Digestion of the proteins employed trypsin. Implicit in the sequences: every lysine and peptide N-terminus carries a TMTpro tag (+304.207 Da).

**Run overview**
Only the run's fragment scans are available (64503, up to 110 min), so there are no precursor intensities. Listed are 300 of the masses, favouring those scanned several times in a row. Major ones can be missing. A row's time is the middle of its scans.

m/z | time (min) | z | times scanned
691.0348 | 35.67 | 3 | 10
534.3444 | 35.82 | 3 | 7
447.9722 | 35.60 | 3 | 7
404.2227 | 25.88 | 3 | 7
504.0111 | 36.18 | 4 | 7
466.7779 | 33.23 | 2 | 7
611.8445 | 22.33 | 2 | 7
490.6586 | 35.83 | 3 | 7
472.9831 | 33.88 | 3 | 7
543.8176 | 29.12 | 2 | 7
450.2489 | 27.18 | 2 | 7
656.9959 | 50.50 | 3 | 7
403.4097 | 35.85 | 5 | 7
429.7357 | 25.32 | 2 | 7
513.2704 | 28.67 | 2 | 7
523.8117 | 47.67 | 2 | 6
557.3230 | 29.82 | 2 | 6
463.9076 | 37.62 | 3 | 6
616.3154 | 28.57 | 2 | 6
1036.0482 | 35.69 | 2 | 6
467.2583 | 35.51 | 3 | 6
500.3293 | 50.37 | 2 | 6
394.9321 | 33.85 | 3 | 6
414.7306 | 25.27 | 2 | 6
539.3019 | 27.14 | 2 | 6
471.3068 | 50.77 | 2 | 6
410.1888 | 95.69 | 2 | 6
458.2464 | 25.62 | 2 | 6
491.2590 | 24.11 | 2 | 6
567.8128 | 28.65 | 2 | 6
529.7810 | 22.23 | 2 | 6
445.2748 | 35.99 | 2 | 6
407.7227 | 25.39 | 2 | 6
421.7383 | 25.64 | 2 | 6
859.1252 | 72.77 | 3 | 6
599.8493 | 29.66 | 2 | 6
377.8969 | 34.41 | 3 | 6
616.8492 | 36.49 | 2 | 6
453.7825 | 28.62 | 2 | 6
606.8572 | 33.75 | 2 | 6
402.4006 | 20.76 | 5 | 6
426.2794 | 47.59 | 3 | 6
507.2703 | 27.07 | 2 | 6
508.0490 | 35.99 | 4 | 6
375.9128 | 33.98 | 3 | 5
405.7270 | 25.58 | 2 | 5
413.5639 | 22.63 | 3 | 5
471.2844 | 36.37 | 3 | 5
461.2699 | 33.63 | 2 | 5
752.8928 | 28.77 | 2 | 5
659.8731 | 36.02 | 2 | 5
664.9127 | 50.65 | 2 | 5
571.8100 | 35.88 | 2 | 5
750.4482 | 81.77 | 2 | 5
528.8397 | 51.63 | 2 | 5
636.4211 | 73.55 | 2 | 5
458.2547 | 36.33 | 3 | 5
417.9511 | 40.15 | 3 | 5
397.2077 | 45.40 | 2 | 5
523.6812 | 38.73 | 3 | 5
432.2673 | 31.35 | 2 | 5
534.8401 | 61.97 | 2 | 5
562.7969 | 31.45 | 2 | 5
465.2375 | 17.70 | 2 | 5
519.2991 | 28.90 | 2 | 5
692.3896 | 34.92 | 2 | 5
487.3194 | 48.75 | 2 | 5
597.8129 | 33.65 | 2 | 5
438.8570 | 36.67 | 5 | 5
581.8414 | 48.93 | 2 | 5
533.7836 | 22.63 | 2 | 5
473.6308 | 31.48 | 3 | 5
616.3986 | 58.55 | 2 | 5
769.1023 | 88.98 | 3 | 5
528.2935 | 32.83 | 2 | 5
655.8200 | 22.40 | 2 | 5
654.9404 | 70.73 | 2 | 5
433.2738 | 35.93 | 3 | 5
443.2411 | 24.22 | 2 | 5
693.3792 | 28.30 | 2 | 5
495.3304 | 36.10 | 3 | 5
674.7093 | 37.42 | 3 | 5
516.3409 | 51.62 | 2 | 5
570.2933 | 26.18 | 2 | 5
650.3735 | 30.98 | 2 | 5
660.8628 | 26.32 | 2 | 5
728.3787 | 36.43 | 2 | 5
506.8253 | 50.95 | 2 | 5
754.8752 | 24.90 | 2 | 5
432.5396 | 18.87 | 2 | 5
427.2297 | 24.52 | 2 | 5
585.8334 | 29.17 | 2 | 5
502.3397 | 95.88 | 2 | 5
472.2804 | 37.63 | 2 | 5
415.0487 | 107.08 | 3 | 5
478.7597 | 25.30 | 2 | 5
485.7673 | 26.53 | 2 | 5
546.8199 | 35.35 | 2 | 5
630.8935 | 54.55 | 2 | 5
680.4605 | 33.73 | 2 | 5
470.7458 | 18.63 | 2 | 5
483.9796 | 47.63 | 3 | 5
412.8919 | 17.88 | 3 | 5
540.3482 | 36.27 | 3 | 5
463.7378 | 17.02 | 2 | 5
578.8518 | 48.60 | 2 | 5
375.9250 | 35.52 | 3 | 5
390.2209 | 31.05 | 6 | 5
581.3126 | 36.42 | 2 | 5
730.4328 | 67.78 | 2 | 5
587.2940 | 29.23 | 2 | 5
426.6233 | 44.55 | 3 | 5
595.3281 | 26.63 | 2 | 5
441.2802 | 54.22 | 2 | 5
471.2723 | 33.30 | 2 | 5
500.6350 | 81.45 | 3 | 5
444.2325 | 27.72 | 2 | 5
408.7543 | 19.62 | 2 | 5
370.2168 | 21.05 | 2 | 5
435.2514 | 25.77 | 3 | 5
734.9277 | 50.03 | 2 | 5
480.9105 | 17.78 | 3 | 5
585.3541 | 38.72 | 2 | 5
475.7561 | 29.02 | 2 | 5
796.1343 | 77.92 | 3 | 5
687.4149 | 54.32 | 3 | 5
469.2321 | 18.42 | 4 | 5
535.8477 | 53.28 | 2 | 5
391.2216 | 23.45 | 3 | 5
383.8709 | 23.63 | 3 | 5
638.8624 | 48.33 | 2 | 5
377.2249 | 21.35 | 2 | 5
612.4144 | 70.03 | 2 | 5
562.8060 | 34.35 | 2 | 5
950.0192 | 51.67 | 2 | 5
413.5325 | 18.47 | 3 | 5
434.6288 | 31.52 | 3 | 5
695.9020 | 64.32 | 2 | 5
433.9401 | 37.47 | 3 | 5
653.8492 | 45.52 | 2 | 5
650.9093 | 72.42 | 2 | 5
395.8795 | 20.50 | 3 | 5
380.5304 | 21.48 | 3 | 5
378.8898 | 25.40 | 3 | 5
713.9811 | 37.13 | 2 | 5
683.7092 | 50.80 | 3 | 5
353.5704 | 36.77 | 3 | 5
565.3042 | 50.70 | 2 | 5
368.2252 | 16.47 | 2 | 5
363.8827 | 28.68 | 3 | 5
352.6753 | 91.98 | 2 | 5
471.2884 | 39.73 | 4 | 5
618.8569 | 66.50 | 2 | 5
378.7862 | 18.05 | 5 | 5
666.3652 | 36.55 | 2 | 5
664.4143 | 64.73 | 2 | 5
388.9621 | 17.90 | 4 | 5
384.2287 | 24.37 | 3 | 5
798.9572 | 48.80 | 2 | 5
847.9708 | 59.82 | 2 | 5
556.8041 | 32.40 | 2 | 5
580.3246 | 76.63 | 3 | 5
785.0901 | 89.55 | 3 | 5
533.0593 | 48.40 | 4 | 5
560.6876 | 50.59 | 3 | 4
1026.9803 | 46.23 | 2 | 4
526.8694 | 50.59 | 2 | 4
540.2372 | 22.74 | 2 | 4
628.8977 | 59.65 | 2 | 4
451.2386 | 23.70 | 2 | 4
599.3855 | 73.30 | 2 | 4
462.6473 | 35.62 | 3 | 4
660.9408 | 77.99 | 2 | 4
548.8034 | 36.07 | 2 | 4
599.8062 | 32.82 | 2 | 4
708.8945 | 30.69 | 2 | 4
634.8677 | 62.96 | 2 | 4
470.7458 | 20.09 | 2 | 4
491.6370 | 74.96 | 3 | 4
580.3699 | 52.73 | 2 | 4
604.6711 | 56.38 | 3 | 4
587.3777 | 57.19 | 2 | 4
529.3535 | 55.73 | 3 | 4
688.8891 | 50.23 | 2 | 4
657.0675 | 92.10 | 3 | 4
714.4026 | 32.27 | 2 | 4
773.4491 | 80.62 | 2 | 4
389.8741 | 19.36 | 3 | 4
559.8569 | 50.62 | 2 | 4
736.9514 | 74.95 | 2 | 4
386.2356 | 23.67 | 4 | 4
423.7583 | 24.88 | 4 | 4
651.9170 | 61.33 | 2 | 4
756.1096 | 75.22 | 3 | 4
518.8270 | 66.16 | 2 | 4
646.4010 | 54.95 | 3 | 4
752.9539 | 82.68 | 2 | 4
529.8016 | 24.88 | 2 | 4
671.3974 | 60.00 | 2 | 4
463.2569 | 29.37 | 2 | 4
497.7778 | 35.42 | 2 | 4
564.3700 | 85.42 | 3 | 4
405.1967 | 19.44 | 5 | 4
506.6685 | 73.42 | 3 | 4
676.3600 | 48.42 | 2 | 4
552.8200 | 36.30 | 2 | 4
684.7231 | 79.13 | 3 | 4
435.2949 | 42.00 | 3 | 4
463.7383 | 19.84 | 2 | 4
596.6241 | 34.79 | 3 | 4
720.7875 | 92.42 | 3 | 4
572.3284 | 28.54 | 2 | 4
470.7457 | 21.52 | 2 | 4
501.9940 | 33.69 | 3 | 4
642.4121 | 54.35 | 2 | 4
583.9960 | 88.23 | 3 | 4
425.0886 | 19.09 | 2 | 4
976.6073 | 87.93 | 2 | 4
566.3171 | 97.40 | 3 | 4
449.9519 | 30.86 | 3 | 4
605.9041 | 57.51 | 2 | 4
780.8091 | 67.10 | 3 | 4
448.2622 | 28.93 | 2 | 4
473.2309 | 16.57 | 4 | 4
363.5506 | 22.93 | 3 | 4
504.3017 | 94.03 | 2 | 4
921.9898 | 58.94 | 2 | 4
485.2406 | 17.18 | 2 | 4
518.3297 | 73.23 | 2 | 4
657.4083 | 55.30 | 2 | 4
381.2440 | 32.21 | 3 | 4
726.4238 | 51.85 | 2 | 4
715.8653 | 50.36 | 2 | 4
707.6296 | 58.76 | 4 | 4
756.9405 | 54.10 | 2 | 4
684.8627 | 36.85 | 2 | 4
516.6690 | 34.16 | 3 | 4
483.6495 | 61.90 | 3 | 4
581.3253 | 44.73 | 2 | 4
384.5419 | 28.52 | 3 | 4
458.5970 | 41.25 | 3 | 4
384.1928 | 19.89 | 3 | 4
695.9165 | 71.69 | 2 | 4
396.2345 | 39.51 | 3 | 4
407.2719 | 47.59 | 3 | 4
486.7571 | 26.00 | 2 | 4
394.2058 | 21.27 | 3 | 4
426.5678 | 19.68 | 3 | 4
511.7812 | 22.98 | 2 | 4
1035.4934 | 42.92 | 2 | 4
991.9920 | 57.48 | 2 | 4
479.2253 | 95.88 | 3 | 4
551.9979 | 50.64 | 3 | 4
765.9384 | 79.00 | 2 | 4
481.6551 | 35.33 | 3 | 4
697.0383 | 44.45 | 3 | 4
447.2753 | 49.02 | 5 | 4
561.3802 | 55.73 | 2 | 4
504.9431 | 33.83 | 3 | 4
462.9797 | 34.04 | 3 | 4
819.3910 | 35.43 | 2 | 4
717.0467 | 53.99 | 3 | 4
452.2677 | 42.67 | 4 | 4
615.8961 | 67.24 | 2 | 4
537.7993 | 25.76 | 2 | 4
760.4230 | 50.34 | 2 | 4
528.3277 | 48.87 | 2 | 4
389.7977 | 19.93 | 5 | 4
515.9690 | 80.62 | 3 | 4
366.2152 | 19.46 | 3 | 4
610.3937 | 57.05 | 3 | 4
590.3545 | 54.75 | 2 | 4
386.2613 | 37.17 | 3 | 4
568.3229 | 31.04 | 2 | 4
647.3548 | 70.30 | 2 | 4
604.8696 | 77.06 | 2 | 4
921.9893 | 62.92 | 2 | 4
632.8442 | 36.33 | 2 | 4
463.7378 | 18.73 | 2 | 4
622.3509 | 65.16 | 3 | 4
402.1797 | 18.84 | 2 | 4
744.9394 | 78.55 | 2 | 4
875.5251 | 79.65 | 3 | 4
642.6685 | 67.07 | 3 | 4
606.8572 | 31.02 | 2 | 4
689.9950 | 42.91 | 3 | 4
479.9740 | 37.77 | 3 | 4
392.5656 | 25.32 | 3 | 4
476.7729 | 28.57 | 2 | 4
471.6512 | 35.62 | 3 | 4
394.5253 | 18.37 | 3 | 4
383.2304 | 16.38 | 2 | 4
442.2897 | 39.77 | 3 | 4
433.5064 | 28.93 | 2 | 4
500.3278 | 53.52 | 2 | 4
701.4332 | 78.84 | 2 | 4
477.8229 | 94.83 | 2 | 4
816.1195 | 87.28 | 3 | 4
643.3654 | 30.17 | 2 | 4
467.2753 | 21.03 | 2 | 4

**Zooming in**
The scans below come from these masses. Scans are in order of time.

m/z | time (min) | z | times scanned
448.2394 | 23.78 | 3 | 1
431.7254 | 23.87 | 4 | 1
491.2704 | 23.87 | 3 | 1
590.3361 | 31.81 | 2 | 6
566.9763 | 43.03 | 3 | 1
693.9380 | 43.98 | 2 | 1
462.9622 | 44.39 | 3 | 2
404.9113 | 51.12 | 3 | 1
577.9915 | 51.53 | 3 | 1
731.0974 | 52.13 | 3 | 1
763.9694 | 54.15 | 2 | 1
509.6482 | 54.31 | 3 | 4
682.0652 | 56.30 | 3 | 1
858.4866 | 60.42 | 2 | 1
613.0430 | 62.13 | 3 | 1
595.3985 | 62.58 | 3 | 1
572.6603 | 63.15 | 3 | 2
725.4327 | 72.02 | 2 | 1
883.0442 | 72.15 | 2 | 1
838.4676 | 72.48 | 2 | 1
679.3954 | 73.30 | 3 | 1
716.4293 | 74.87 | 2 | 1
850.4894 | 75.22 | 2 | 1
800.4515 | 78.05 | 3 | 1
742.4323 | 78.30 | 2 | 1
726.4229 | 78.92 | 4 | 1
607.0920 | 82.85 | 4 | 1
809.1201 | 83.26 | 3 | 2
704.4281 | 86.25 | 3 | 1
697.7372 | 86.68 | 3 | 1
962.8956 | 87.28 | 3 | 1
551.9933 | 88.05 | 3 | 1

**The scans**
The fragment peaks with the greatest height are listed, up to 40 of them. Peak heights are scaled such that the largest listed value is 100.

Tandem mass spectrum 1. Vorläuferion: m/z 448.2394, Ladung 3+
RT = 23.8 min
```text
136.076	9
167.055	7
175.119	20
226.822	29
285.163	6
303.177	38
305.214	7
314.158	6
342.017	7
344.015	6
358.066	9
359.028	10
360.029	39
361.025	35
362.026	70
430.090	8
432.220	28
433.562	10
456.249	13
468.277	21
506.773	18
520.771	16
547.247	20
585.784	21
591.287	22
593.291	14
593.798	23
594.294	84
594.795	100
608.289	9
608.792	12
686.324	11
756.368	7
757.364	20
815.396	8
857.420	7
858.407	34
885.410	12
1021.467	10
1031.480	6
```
Best match: YTARDEQR (prob. 99%)
Identified fragments:
136.076  immonium Y
175.119  y1
303.177  y2
305.214  cleaved tag
432.220  y3
456.249  b5++
468.277  b1
520.771  b6++
547.247  y4
686.324  y5-NH3
756.368  y6-H2O
757.364  y6-NH3
857.420  y7-H2O
858.407  y7-NH3

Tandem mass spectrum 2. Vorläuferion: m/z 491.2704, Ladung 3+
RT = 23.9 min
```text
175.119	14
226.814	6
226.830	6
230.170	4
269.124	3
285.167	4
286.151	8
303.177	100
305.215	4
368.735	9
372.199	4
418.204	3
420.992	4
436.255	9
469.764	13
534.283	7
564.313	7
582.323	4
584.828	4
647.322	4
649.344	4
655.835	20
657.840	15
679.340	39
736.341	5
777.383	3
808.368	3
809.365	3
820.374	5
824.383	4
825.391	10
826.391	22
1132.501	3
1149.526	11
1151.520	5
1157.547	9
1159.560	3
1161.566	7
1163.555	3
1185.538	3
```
Best match: NDSDKER (prob. 55%)
Identified fragments:
175.119  y1
286.151  y2-H2O
305.215  cleaved tag
368.735  y3++
469.764  y5++
534.283  b2
584.828  b5++
649.344  b6++
736.341  b4

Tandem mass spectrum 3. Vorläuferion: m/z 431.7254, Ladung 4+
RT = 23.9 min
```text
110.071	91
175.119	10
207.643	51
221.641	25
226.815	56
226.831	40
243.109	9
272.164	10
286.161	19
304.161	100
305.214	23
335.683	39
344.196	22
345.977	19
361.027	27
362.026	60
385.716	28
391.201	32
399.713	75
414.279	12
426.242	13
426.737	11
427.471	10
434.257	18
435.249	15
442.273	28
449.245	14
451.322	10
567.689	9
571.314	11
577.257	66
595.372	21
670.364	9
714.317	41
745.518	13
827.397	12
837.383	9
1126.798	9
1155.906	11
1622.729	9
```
Best match: HNGGQVIHSADER (prob. 99%)
Identified fragments:
110.071  immonium H
175.119  y1
221.641  b1++
243.109  int GGQ
304.161  y2
305.214  cleaved tag
335.683  b4++
391.201  b5-NH3++
399.713  b5++
414.279  a1
427.471  p-NH3++++
442.273  b1
449.245  b6++
577.257  y5
670.364  b4
714.317  y6
827.397  y7

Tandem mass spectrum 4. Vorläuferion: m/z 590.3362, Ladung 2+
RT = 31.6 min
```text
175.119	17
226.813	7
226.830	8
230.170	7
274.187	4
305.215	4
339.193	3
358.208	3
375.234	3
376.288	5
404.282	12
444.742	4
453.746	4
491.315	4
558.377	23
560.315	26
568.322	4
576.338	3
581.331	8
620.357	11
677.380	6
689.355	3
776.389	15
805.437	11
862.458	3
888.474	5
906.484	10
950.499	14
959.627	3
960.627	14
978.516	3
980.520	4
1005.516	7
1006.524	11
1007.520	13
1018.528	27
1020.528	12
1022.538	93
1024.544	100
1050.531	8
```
Best match: VSEGQTVR (prob. 99%)
Identified fragments:
175.119  y1
274.187  y2
305.215  cleaved tag
358.208  y3-NH3
375.234  y3
376.288  a1
404.282  b1
491.315  b2
560.315  y5
581.331  p-H2O++
620.357  b3
677.380  b4
689.355  y6
776.389  y7
805.437  b5
888.474  b6-H2O
906.484  b6

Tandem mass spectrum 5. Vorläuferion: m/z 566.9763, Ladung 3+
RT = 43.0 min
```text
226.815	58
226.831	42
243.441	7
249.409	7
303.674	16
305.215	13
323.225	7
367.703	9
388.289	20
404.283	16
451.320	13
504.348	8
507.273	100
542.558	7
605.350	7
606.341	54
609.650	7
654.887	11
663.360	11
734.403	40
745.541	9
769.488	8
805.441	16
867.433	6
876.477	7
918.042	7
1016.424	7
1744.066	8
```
Best match: SDVQAAKDDAA (prob. 99%)
Identified fragments:
305.215  cleaved tag
504.348  int AK
507.273  b2
606.341  b3
654.887  b7++
663.360  int KDD
734.403  b4
805.441  b5
876.477  b6

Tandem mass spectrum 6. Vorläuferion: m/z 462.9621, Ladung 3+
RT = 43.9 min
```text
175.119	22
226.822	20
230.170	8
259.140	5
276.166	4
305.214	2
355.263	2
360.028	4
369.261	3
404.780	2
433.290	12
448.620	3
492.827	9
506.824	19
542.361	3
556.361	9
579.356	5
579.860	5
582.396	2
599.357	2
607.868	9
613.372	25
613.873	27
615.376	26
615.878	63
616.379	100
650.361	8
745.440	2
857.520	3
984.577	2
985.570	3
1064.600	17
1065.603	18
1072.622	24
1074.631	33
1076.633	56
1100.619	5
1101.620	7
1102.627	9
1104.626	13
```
Best match: KAGFVTR (prob. 90%)
Identified fragments:
175.119  y1
259.140  y2-NH3
276.166  y2
305.214  cleaved tag
369.261  b1++
404.780  b2++
433.290  b3++
506.824  b4++
556.361  b5++
650.361  y6

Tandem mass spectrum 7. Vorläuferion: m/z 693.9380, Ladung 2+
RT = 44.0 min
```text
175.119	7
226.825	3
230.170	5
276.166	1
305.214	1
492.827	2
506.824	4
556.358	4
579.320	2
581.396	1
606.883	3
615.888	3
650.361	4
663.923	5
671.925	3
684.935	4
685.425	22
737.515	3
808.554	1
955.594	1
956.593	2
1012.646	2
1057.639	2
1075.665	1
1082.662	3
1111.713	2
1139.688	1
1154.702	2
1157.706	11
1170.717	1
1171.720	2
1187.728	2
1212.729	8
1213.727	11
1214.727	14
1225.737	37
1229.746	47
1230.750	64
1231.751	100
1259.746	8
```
Same neutral mass as scan 6, in a different charge state and at about the same time. Shared peaks include that scan's b4++, b5++, y1, y2 and y6.
Best match: KAGFVTR (prob. 99%)
Identified fragments:
175.119  y1
276.166  y2
305.214  cleaved tag
506.824  b4++
556.358  b5++
579.320  y5
606.883  b6++
650.361  y6
684.935  p-H2O++
685.425  p-NH3++
737.515  b1
808.554  b2
1012.646  b4
1111.713  b5

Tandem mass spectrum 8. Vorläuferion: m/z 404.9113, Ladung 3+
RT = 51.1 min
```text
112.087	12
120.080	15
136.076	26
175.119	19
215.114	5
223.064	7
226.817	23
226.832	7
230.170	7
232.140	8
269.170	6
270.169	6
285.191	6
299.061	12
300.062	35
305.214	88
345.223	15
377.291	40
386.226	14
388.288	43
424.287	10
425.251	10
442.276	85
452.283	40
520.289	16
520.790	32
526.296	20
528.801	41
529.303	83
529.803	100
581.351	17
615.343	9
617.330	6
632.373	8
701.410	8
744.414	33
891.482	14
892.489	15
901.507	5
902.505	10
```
Best match: FYRPLGR (prob. 99%)
Identified fragments:
112.087  immonium R-NH3
120.080  immonium F
136.076  immonium Y
175.119  y1
215.114  y2-NH3
232.140  y2
305.214  cleaved tag
345.223  y3
386.226  b3++
424.287  a1
425.251  y4-NH3
442.276  y4
452.283  b1
581.351  y5-NH3
615.343  b2
744.414  y6-NH3

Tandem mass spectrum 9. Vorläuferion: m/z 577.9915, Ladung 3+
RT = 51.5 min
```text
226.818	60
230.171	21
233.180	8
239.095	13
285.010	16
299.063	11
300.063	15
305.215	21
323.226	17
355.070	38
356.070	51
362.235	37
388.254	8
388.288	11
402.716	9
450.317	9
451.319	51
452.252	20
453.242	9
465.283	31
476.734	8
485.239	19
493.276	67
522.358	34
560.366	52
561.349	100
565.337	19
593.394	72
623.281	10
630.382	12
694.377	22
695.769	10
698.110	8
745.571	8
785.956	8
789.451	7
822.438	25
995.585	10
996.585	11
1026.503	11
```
Best match: M(ox)LEQM(ox)GIAAK (prob. 99%)
Identified fragments:
305.215  cleaved tag
451.319  y1
452.252  b1
522.358  y2
565.337  b2
593.394  y3
630.382  b3-CH4SO
694.377  b3
822.438  b4
1026.503  b6

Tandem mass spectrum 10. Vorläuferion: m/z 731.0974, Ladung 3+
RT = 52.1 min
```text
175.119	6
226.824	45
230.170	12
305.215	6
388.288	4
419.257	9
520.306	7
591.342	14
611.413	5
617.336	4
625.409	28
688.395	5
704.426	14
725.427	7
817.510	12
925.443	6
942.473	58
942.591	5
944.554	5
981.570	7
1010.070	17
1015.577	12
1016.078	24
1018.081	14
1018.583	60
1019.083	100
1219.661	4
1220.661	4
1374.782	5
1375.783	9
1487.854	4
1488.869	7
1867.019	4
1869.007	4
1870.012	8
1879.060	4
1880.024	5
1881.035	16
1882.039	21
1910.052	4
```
Best match: NTALLKPNNSNQLR (prob. 99%)
Identified fragments:
175.119  y1
305.215  cleaved tag
419.257  b1
520.306  b2
591.342  b3
617.336  y5
625.409  b6++
704.426  b4
725.427  p-NH3+++
817.510  b5
925.443  y8-NH3
942.473  y8
1374.782  y9
1375.783  y9 isotope
1487.854  y10
1488.869  y10 isotope

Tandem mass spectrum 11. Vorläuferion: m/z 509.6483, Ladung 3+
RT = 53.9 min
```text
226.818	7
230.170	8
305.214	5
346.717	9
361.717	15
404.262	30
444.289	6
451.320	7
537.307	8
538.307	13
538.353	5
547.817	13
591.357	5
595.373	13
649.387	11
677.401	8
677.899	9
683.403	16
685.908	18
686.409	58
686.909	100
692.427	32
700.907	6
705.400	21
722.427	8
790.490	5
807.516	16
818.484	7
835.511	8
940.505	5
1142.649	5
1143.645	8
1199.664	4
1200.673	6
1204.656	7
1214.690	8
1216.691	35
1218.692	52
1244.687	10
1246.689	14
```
Best match: RFNIPGSK (prob. 99%)
Identified fragments:
305.214  cleaved tag
346.717  y4++
361.717  b3++
451.320  y1
538.353  y2
591.357  b2-NH3
595.373  y3
692.427  y4
705.400  b3-NH3
722.427  b3
807.516  a4
818.484  b4-NH3
835.511  b4

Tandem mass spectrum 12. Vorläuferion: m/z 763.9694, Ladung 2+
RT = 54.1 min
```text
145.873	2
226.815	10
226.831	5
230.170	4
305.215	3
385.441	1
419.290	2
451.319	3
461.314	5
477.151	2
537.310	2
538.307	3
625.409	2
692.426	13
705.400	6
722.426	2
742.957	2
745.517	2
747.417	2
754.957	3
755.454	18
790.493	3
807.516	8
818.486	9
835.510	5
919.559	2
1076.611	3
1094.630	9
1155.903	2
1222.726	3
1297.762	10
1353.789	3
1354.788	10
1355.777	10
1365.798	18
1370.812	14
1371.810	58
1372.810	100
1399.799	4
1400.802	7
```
Same neutral mass as scan 11, at another charge and at about the same time. Shared peaks include that scan's b3, b4, y1 and y4.
Best match: RFNIPGSK (prob. 98%)
Identified fragments:
305.215  cleaved tag
451.319  y1
461.314  b1
692.426  y4
705.400  b3-NH3
722.426  b3
754.957  p-H2O++
755.454  p-NH3++
807.516  a4
818.486  b4-NH3
835.510  b4
919.559  y6
1076.611  b7

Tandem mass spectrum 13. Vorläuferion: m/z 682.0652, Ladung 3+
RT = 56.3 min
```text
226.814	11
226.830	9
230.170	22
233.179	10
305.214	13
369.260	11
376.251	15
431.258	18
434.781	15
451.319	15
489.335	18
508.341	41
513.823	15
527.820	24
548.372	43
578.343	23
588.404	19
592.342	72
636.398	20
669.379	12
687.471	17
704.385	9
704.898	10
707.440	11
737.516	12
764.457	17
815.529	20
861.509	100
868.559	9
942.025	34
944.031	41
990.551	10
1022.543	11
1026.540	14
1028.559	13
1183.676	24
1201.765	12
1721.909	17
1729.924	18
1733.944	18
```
Best match: KMWEPGAQGK (prob. 99%)
Identified fragments:
305.214  cleaved tag
369.260  b1++
431.258  y6++
434.781  b2++
451.319  y1
508.341  y2
527.820  b3++
592.342  b4++
636.398  y3
669.379  b6++
704.898  b7++
707.440  y4
737.516  b1
764.457  y5
861.509  y6
868.559  b2
990.551  y7
1183.676  b4

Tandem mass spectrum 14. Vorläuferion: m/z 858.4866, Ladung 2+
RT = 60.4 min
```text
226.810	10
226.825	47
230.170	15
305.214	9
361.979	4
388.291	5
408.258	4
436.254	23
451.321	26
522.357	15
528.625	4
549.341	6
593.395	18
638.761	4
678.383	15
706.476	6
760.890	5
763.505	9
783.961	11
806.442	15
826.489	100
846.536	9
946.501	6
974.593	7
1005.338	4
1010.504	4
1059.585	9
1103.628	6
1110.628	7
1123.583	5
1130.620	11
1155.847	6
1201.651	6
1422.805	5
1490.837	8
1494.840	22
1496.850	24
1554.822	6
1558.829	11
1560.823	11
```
Relative to scan 9, the neutral mass is about 15.99 Da lighter. The peaks in common include that scan's y1, y2 and y3. Moved by the same mass: that scan's b1 to 436.254, b2 to 549.341, b3 to 678.383, b4 to 806.442, b6 to 1010.504.
Best match: MLEQM(ox)GIAAK (prob. 99%)
Identified fragments:
305.214  cleaved tag
408.258  a1
436.254  b1
451.321  y1
522.357  y2
549.341  b2
593.395  y3
678.383  b3
706.476  y4
763.505  y5
806.442  b4
826.489  p-CH4SO++
846.536  y6-CH4SO
946.501  b6-CH4SO
974.593  y7-CH4SO
1010.504  b6
1059.585  b7-CH4SO
1123.583  b7
1130.620  b8-CH4SO
1201.651  b9-CH4SO

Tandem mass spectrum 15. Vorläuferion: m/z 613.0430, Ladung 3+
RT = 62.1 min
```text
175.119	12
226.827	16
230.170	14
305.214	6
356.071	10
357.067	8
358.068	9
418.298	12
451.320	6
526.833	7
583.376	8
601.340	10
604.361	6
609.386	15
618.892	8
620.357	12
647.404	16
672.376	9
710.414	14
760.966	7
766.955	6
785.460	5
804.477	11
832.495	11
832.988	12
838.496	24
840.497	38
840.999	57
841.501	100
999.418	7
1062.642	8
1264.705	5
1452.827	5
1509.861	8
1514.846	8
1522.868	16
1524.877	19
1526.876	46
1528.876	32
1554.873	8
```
Best match: ISDKLAGINAAR (prob. 99%)
Identified fragments:
175.119  y1
305.214  cleaved tag
418.298  b1
526.833  b4++
583.376  b5++
601.340  y6
609.386  y9++
618.892  b6++
620.357  b3
647.404  b7++
672.376  y7
710.414  y11++
760.966  b9++
785.460  y8

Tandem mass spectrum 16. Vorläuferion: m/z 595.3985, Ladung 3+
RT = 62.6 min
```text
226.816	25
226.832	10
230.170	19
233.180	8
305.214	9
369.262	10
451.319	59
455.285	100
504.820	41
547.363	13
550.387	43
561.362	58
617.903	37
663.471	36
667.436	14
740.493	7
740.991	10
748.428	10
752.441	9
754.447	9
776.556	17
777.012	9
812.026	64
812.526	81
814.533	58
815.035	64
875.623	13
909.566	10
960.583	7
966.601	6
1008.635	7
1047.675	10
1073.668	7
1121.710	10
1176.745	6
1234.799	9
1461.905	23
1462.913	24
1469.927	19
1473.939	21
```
Best match: KGDVILVK (prob. 99%)
Identified fragments:
305.214  cleaved tag
369.262  b1++
451.319  y1
455.285  b3++
504.820  b4++
550.387  y2
561.362  b5++
617.903  b6++
663.471  y3
667.436  b7++
776.556  y4
875.623  y5
909.566  b3
1008.635  b4
1047.675  y7
1121.710  b5
1234.799  b6

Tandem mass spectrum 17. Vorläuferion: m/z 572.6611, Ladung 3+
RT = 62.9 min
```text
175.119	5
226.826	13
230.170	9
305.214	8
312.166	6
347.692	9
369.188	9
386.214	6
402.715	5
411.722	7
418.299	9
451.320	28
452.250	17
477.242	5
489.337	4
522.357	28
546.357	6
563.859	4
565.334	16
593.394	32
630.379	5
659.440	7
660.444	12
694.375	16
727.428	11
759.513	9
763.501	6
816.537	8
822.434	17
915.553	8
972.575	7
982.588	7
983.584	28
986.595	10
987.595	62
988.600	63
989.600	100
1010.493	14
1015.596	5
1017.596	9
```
The same neutral mass as scan 14, at another charge, but 2 min later. A modification may sit on another residue here, which would move the fragments between the two sites. The peaks in common include that scan's b6, y1, y2, y3 and y5.
Best match: M(ox)LEQMGIAAK (prob. 99%)
Identified fragments:
305.214  cleaved tag
451.320  y1
452.250  b1
522.357  y2
565.334  b2
593.394  y3
630.379  b3-CH4SO
694.375  b3
763.501  y5
822.434  b4
1010.493  b6

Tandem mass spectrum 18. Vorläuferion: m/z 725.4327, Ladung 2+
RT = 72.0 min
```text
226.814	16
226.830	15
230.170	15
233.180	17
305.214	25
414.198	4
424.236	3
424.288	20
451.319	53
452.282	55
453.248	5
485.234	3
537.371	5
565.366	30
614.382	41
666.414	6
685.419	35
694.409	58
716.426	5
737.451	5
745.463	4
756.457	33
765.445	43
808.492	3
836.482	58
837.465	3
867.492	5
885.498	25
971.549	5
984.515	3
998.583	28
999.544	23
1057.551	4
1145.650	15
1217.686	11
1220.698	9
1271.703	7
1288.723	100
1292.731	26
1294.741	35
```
Best match: FLEAAYK (prob. 99%)
Identified fragments:
305.214  cleaved tag
424.288  a1
451.319  y1
452.282  b1
537.371  a2
565.366  b2
614.382  y2
666.414  a3
685.419  y3
694.409  b3
716.426  p-H2O++
737.451  a4
756.457  y4
765.445  b4
808.492  a5
836.482  b5
867.492  y5-H2O
885.498  y5
971.549  a6
998.583  y6
999.544  b6

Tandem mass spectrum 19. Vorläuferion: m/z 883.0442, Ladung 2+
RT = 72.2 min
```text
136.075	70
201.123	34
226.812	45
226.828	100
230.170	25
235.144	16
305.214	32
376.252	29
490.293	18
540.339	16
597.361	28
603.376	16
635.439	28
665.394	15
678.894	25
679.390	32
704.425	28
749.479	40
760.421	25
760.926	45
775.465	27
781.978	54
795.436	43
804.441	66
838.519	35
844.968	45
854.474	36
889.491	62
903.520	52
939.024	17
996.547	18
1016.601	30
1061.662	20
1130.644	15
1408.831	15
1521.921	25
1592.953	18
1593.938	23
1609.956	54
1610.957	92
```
Best match: ANLTAQINKLA (prob. 99%)
Identified fragments:
305.214  cleaved tag
376.252  b1
490.293  b2
603.376  b3
635.439  y3
704.425  b4
749.479  y4
775.465  b5
781.978  b9++
838.519  b10++
903.520  b6
1016.601  b7
1061.662  y7
1130.644  b8

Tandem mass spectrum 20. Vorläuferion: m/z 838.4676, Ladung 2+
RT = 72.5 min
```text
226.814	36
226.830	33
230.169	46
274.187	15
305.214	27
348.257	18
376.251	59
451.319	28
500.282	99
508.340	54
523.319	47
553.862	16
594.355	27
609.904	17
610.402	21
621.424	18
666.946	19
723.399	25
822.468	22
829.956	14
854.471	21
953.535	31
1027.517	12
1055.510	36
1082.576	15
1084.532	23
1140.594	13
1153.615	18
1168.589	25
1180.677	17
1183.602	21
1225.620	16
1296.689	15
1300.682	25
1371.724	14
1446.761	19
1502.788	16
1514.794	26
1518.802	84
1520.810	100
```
Best match: AFAENW(diox)LGK (prob. 90%)
Identified fragments:
305.214  cleaved tag
348.257  a1
376.251  b1
451.319  y1
508.340  y2
523.319  b2
594.355  b3
621.424  y3
723.399  b4
822.468  y4-NH3
829.956  p-NH3++
953.535  y5
1027.517  a6
1055.510  b6
1082.576  y6
1140.594  a7
1153.615  y7
1168.589  b7
1225.620  b8
1300.682  y8

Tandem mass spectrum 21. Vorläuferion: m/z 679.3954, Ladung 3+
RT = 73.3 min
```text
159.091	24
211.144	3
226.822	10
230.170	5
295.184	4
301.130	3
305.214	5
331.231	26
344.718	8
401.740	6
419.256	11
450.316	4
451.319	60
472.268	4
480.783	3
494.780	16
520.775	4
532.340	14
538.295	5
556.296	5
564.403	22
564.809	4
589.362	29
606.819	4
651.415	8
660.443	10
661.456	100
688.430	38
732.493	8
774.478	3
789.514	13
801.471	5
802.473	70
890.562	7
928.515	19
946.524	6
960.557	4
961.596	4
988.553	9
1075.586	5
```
Best match: NIGVNWSATGAPIK (prob. 99%)
Identified fragments:
159.091  immonium W
211.144  int PI
301.130  int NW
305.214  cleaved tag
331.231  y3++
419.256  b1
451.319  y1
532.340  b2
564.403  y2
589.362  b3
661.456  y3
688.430  b4
732.493  y4
774.478  a5
789.514  y5
802.473  b5
890.562  y6
960.557  a6
961.596  y7
988.553  b6
1075.586  b7

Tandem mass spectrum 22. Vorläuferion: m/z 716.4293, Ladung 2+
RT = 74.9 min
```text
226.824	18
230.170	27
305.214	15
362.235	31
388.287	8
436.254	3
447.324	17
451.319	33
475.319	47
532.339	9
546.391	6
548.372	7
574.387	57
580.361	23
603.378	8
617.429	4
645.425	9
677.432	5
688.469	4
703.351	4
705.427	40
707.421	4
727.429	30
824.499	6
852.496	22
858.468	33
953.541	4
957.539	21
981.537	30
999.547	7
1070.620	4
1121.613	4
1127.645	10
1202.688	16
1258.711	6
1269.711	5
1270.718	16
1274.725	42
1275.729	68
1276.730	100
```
Best match: GIVMFEK (prob. 99%)
Identified fragments:
305.214  cleaved tag
362.235  b1
447.324  a2
451.319  y1
475.319  b2
546.391  a3
574.387  b3
580.361  y2
677.432  a4
705.427  b4
707.421  p-H2O++
727.429  y3
824.499  a5
852.496  b5
858.468  y4
953.541  a6
957.539  y5
981.537  b6
1070.620  y6

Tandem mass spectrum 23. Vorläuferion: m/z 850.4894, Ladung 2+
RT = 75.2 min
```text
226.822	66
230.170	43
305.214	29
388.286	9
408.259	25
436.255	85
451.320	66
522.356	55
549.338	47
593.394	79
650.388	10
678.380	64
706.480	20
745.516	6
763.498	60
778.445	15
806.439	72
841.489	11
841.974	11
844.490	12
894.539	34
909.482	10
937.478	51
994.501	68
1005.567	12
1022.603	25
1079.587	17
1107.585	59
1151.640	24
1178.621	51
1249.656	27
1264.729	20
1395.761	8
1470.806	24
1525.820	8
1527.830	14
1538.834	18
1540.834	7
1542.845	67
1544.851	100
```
Compared with scan 14, this peptide measures about 15.99 Da lighter. Recurring here: that scan's b2, b3, b4, y1, y2, y3, y4 and y5. Moved by the same mass: scan 14's b6 to 994.501, b7 to 1107.585.
Best match: MLEQMGIAAK (prob. 99%)
Identified fragments:
305.214  cleaved tag
408.259  a1
436.255  b1
451.320  y1
522.356  y2
549.338  b2
593.394  y3
650.388  a3
678.380  b3
706.480  y4
763.498  y5
778.445  a4
806.439  b4
841.489  p-H2O++
841.974  p-NH3++
894.539  y6
909.482  a5
937.478  b5
994.501  b6
1005.567  y7-NH3
1022.603  y7
1079.587  a7
1107.585  b7
1151.640  y8
1178.621  b8
1249.656  b9
1264.729  y9

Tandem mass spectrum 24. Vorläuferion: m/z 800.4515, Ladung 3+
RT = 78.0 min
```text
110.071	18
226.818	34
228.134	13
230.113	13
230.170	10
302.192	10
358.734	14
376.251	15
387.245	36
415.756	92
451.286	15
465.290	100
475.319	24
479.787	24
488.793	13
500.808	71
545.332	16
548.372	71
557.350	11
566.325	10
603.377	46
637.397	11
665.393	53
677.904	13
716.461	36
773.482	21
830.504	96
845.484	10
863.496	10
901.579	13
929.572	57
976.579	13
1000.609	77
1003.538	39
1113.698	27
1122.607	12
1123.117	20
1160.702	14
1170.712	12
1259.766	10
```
Best match: GFGVPTLIAVHPENDPK (prob. 90%)
Identified fragments:
110.071  immonium H
548.372  y2
566.325  b3
637.397  a4
665.393  b4
845.484  b6-H2O
863.496  b6
976.579  b7
1003.538  y6
1160.702  b9
1259.766  b10

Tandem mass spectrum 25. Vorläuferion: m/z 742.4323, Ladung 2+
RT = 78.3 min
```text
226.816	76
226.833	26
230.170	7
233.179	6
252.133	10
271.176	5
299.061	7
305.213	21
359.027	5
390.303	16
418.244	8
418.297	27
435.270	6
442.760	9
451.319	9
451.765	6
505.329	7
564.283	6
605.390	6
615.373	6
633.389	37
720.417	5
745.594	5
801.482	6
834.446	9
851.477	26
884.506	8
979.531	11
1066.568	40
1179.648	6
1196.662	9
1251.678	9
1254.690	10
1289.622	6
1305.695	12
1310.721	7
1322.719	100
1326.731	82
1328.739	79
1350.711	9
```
Best match: ISQPATFFIR (prob. 99%)
Identified fragments:
271.176  y2-NH3
305.213  cleaved tag
390.303  a1
418.244  y3-NH3
418.297  b1
435.270  y3
505.329  b2
564.283  int PATFF
605.390  a3
615.373  b3-H2O
633.389  b3
801.482  b5
834.446  y7-NH3
851.477  y7
884.506  b6-H2O
979.531  y8
1066.568  y9
1179.648  b8-NH3
1196.662  b8

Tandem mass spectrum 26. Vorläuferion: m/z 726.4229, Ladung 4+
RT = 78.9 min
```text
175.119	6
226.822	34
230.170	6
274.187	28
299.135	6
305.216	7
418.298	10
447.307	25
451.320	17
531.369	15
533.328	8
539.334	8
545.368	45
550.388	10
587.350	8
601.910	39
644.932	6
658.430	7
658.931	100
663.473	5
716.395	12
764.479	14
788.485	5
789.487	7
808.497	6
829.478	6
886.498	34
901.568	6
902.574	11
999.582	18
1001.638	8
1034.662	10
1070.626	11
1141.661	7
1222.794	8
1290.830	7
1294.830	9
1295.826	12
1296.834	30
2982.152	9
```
Best match: GKVPVINPNSM(ox)AALGIEVVDVR (prob. 99%)
Identified fragments:
175.119  y1
274.187  y2
299.135  int PNS
305.216  cleaved tag
447.307  b3++
545.368  b5++
587.350  y5
601.910  b6++
658.931  b7++
716.395  y6
764.479  b9++
829.478  y7
886.498  y8
999.582  y9
1070.626  y10
1141.661  y11

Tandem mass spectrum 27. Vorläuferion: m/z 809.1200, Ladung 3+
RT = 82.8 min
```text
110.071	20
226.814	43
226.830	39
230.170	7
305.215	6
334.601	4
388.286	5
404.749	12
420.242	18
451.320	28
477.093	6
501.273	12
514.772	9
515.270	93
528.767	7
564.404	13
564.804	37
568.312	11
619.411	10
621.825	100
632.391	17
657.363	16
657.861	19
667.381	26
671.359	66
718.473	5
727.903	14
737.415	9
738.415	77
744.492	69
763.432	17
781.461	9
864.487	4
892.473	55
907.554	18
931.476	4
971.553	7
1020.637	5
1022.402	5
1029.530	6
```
Best match: DVLMEHVNVLYPM(ox)LK (prob. 99%)
Identified fragments:
110.071  immonium H
305.215  cleaved tag
404.749  y4++
420.242  b1
451.320  y1
515.270  b6++
564.404  y2
564.804  b7++
621.825  b8++
632.391  b3
671.359  b9++
727.903  b10++
744.492  y4-CH4SO
763.432  b4
892.473  b5
907.554  y5-CH4SO
931.476  b13++
971.553  y5
1020.637  y6-CH4SO
1029.530  b6

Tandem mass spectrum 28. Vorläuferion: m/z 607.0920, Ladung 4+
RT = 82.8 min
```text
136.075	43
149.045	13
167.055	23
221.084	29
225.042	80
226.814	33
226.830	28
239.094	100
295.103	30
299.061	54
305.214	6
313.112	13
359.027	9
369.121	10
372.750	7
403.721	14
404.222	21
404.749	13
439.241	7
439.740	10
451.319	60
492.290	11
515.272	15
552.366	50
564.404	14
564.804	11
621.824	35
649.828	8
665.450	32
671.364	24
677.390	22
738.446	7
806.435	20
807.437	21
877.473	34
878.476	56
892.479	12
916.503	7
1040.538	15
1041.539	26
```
The same neutral mass as scan 27, at another charge and at about the same time. Shared peaks include that scan's b5, b6++, b7++, b8++, b9++, y1, y2 and y4++.
Best match: DVLMEHVNVLYPM(ox)LK (prob. 99%)
Identified fragments:
136.075  immonium Y
305.214  cleaved tag
372.750  y4-CH4SO++
404.749  y4++
451.319  y1
515.272  b6++
564.404  y2
564.804  b7++
621.824  b8++
671.364  b9++
892.479  b5

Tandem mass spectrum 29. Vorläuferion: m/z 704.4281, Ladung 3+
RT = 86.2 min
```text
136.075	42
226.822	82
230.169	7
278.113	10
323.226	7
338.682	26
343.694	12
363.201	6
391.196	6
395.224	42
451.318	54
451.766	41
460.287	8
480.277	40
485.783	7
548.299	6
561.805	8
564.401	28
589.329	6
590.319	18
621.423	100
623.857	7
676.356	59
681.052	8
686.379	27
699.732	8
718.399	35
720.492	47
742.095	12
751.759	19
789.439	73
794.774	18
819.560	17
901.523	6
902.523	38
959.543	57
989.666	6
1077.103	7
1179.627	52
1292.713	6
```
Best match: ENQLIGYGIVVGLK (prob. 65%) / ENQLLGYGIVVGLK (prob. 35%)
Leucine and isoleucine cannot be told apart here.
Identified fragments, assuming the first:
136.075  immonium Y
278.113  int GYG
391.196  int IGYG
451.318  y1
548.299  b2
564.401  y2
621.423  y3
676.356  b3
720.492  y4
789.439  b4
819.560  y5
902.523  b5
959.543  b6
989.666  y7
1179.627  b8
1292.713  b9

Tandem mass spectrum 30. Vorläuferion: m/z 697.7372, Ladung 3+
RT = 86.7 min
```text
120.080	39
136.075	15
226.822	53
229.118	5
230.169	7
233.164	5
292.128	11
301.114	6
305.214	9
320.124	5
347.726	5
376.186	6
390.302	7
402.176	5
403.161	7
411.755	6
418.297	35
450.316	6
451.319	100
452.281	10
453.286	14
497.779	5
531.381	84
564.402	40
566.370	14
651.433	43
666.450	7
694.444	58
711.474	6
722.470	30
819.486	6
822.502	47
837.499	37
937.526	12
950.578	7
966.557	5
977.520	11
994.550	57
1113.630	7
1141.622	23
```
Best match: LLYQN(deam)GFLDASLK (prob. 99%)
Identified fragments:
120.080  immonium F
136.075  immonium Y
229.118  int LD
292.128  int YQ
301.114  int QN(deam)G
305.214  cleaved tag
320.124  int N(deam)GF
376.186  int FLD
390.302  a1
418.297  b1
451.319  y1
531.381  b2
564.402  y2
651.433  y3
666.450  a3
694.444  b3
722.470  y4
819.486  y5-H2O
822.502  b4
837.499  y5
937.526  b5
950.578  y6
966.557  a6
977.520  b6-NH3
994.550  b6
1113.630  a7
1141.622  b7

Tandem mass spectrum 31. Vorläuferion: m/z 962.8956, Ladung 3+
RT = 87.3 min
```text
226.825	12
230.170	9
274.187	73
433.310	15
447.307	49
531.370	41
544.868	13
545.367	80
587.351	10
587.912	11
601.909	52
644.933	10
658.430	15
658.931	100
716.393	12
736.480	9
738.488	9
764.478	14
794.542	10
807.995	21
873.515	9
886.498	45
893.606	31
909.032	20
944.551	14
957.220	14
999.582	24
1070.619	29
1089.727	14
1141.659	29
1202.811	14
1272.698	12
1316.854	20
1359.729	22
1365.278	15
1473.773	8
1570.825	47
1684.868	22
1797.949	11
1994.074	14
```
Compared with scan 26, this peptide measures about 16.00 Da lighter. Shared peaks include that scan's b9++, y2, y5, y6, y8, y9, y10 and y11.
Best match: GKVPVINPNSMAALGIEVVDVR (prob. 99%)
Identified fragments:
274.187  y2
447.307  b3++
545.367  b5++
587.351  y5
601.909  b6++
658.931  b7++
716.393  y6
764.478  b9++
794.542  b2
807.995  b10++
873.515  b11++
886.498  y8
893.606  b3
909.032  b12++
944.551  b13++
957.220  p-NH3+++
999.582  y9
1070.619  y10
1089.727  b5
1141.659  y11
1202.811  b6
1272.698  y12
1316.854  b7
1359.729  y13
1473.773  y14
1570.825  y15
1684.868  y16
1797.949  y17
1994.074  y19

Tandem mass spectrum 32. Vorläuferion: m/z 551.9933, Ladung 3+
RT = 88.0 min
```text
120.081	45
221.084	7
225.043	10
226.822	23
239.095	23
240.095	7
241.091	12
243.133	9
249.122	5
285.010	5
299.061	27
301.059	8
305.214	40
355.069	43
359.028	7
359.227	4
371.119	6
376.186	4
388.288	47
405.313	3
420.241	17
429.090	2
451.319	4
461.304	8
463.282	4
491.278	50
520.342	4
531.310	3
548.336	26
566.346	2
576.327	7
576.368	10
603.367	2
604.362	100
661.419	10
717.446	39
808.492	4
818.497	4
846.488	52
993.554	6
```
Best match: DAILEFLN(-nh3)K (prob. 75%)
Identified fragments:
120.081  immonium F
243.133  int LE
305.214  cleaved tag
420.241  b1
451.319  y1
463.282  a2
491.278  b2
531.310  y2-NH3
548.336  y2
576.368  a3
604.362  b3
661.419  y3
717.446  b4
808.492  y4
818.497  a5
846.488  b5
993.554  b6

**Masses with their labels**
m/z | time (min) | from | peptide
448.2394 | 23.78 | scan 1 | YTARDEQR
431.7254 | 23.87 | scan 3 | HNGGQVIHSADER
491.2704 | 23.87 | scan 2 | NDSDKER (uncertain)
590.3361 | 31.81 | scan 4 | VSEGQTVR
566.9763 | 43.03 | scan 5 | SDVQAAKDDAA
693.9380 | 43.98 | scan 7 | KAGFVTR
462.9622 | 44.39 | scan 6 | KAGFVTR
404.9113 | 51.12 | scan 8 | FYRPLGR
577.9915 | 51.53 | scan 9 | M(ox)LEQM(ox)GIAAK
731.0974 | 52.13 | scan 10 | NTALLKPNNSNQLR
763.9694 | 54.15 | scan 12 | RFNIPGSK
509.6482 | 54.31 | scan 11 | RFNIPGSK
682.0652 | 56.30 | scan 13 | KMWEPGAQGK
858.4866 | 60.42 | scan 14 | MLEQM(ox)GIAAK
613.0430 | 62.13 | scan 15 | ISDKLAGINAAR
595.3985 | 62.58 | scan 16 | KGDVILVK
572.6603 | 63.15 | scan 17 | M(ox)LEQMGIAAK
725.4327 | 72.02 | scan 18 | FLEAAYK
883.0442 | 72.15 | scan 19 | ANLTAQINKLA
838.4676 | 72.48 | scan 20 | AFAENW(diox)LGK
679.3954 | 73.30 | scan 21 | NIGVNWSATGAPIK
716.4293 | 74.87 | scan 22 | GIVMFEK
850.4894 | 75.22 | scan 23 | MLEQMGIAAK
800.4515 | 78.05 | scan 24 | GFGVPTLIAVHPENDPK
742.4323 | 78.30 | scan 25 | ISQPATFFIR
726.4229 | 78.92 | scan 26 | GKVPVINPNSM(ox)AALGIEVVDVR
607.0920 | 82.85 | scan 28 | DVLMEHVNVLYPM(ox)LK
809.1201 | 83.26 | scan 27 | DVLMEHVNVLYPM(ox)LK
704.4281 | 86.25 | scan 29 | ENQLIGYGIVVGLK (I or L uncertain)
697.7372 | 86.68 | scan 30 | LLYQN(deam)GFLDASLK
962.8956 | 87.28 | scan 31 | GKVPVINPNSMAALGIEVVDVR
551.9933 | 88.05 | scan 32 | DAILEFLN(-nh3)K (uncertain)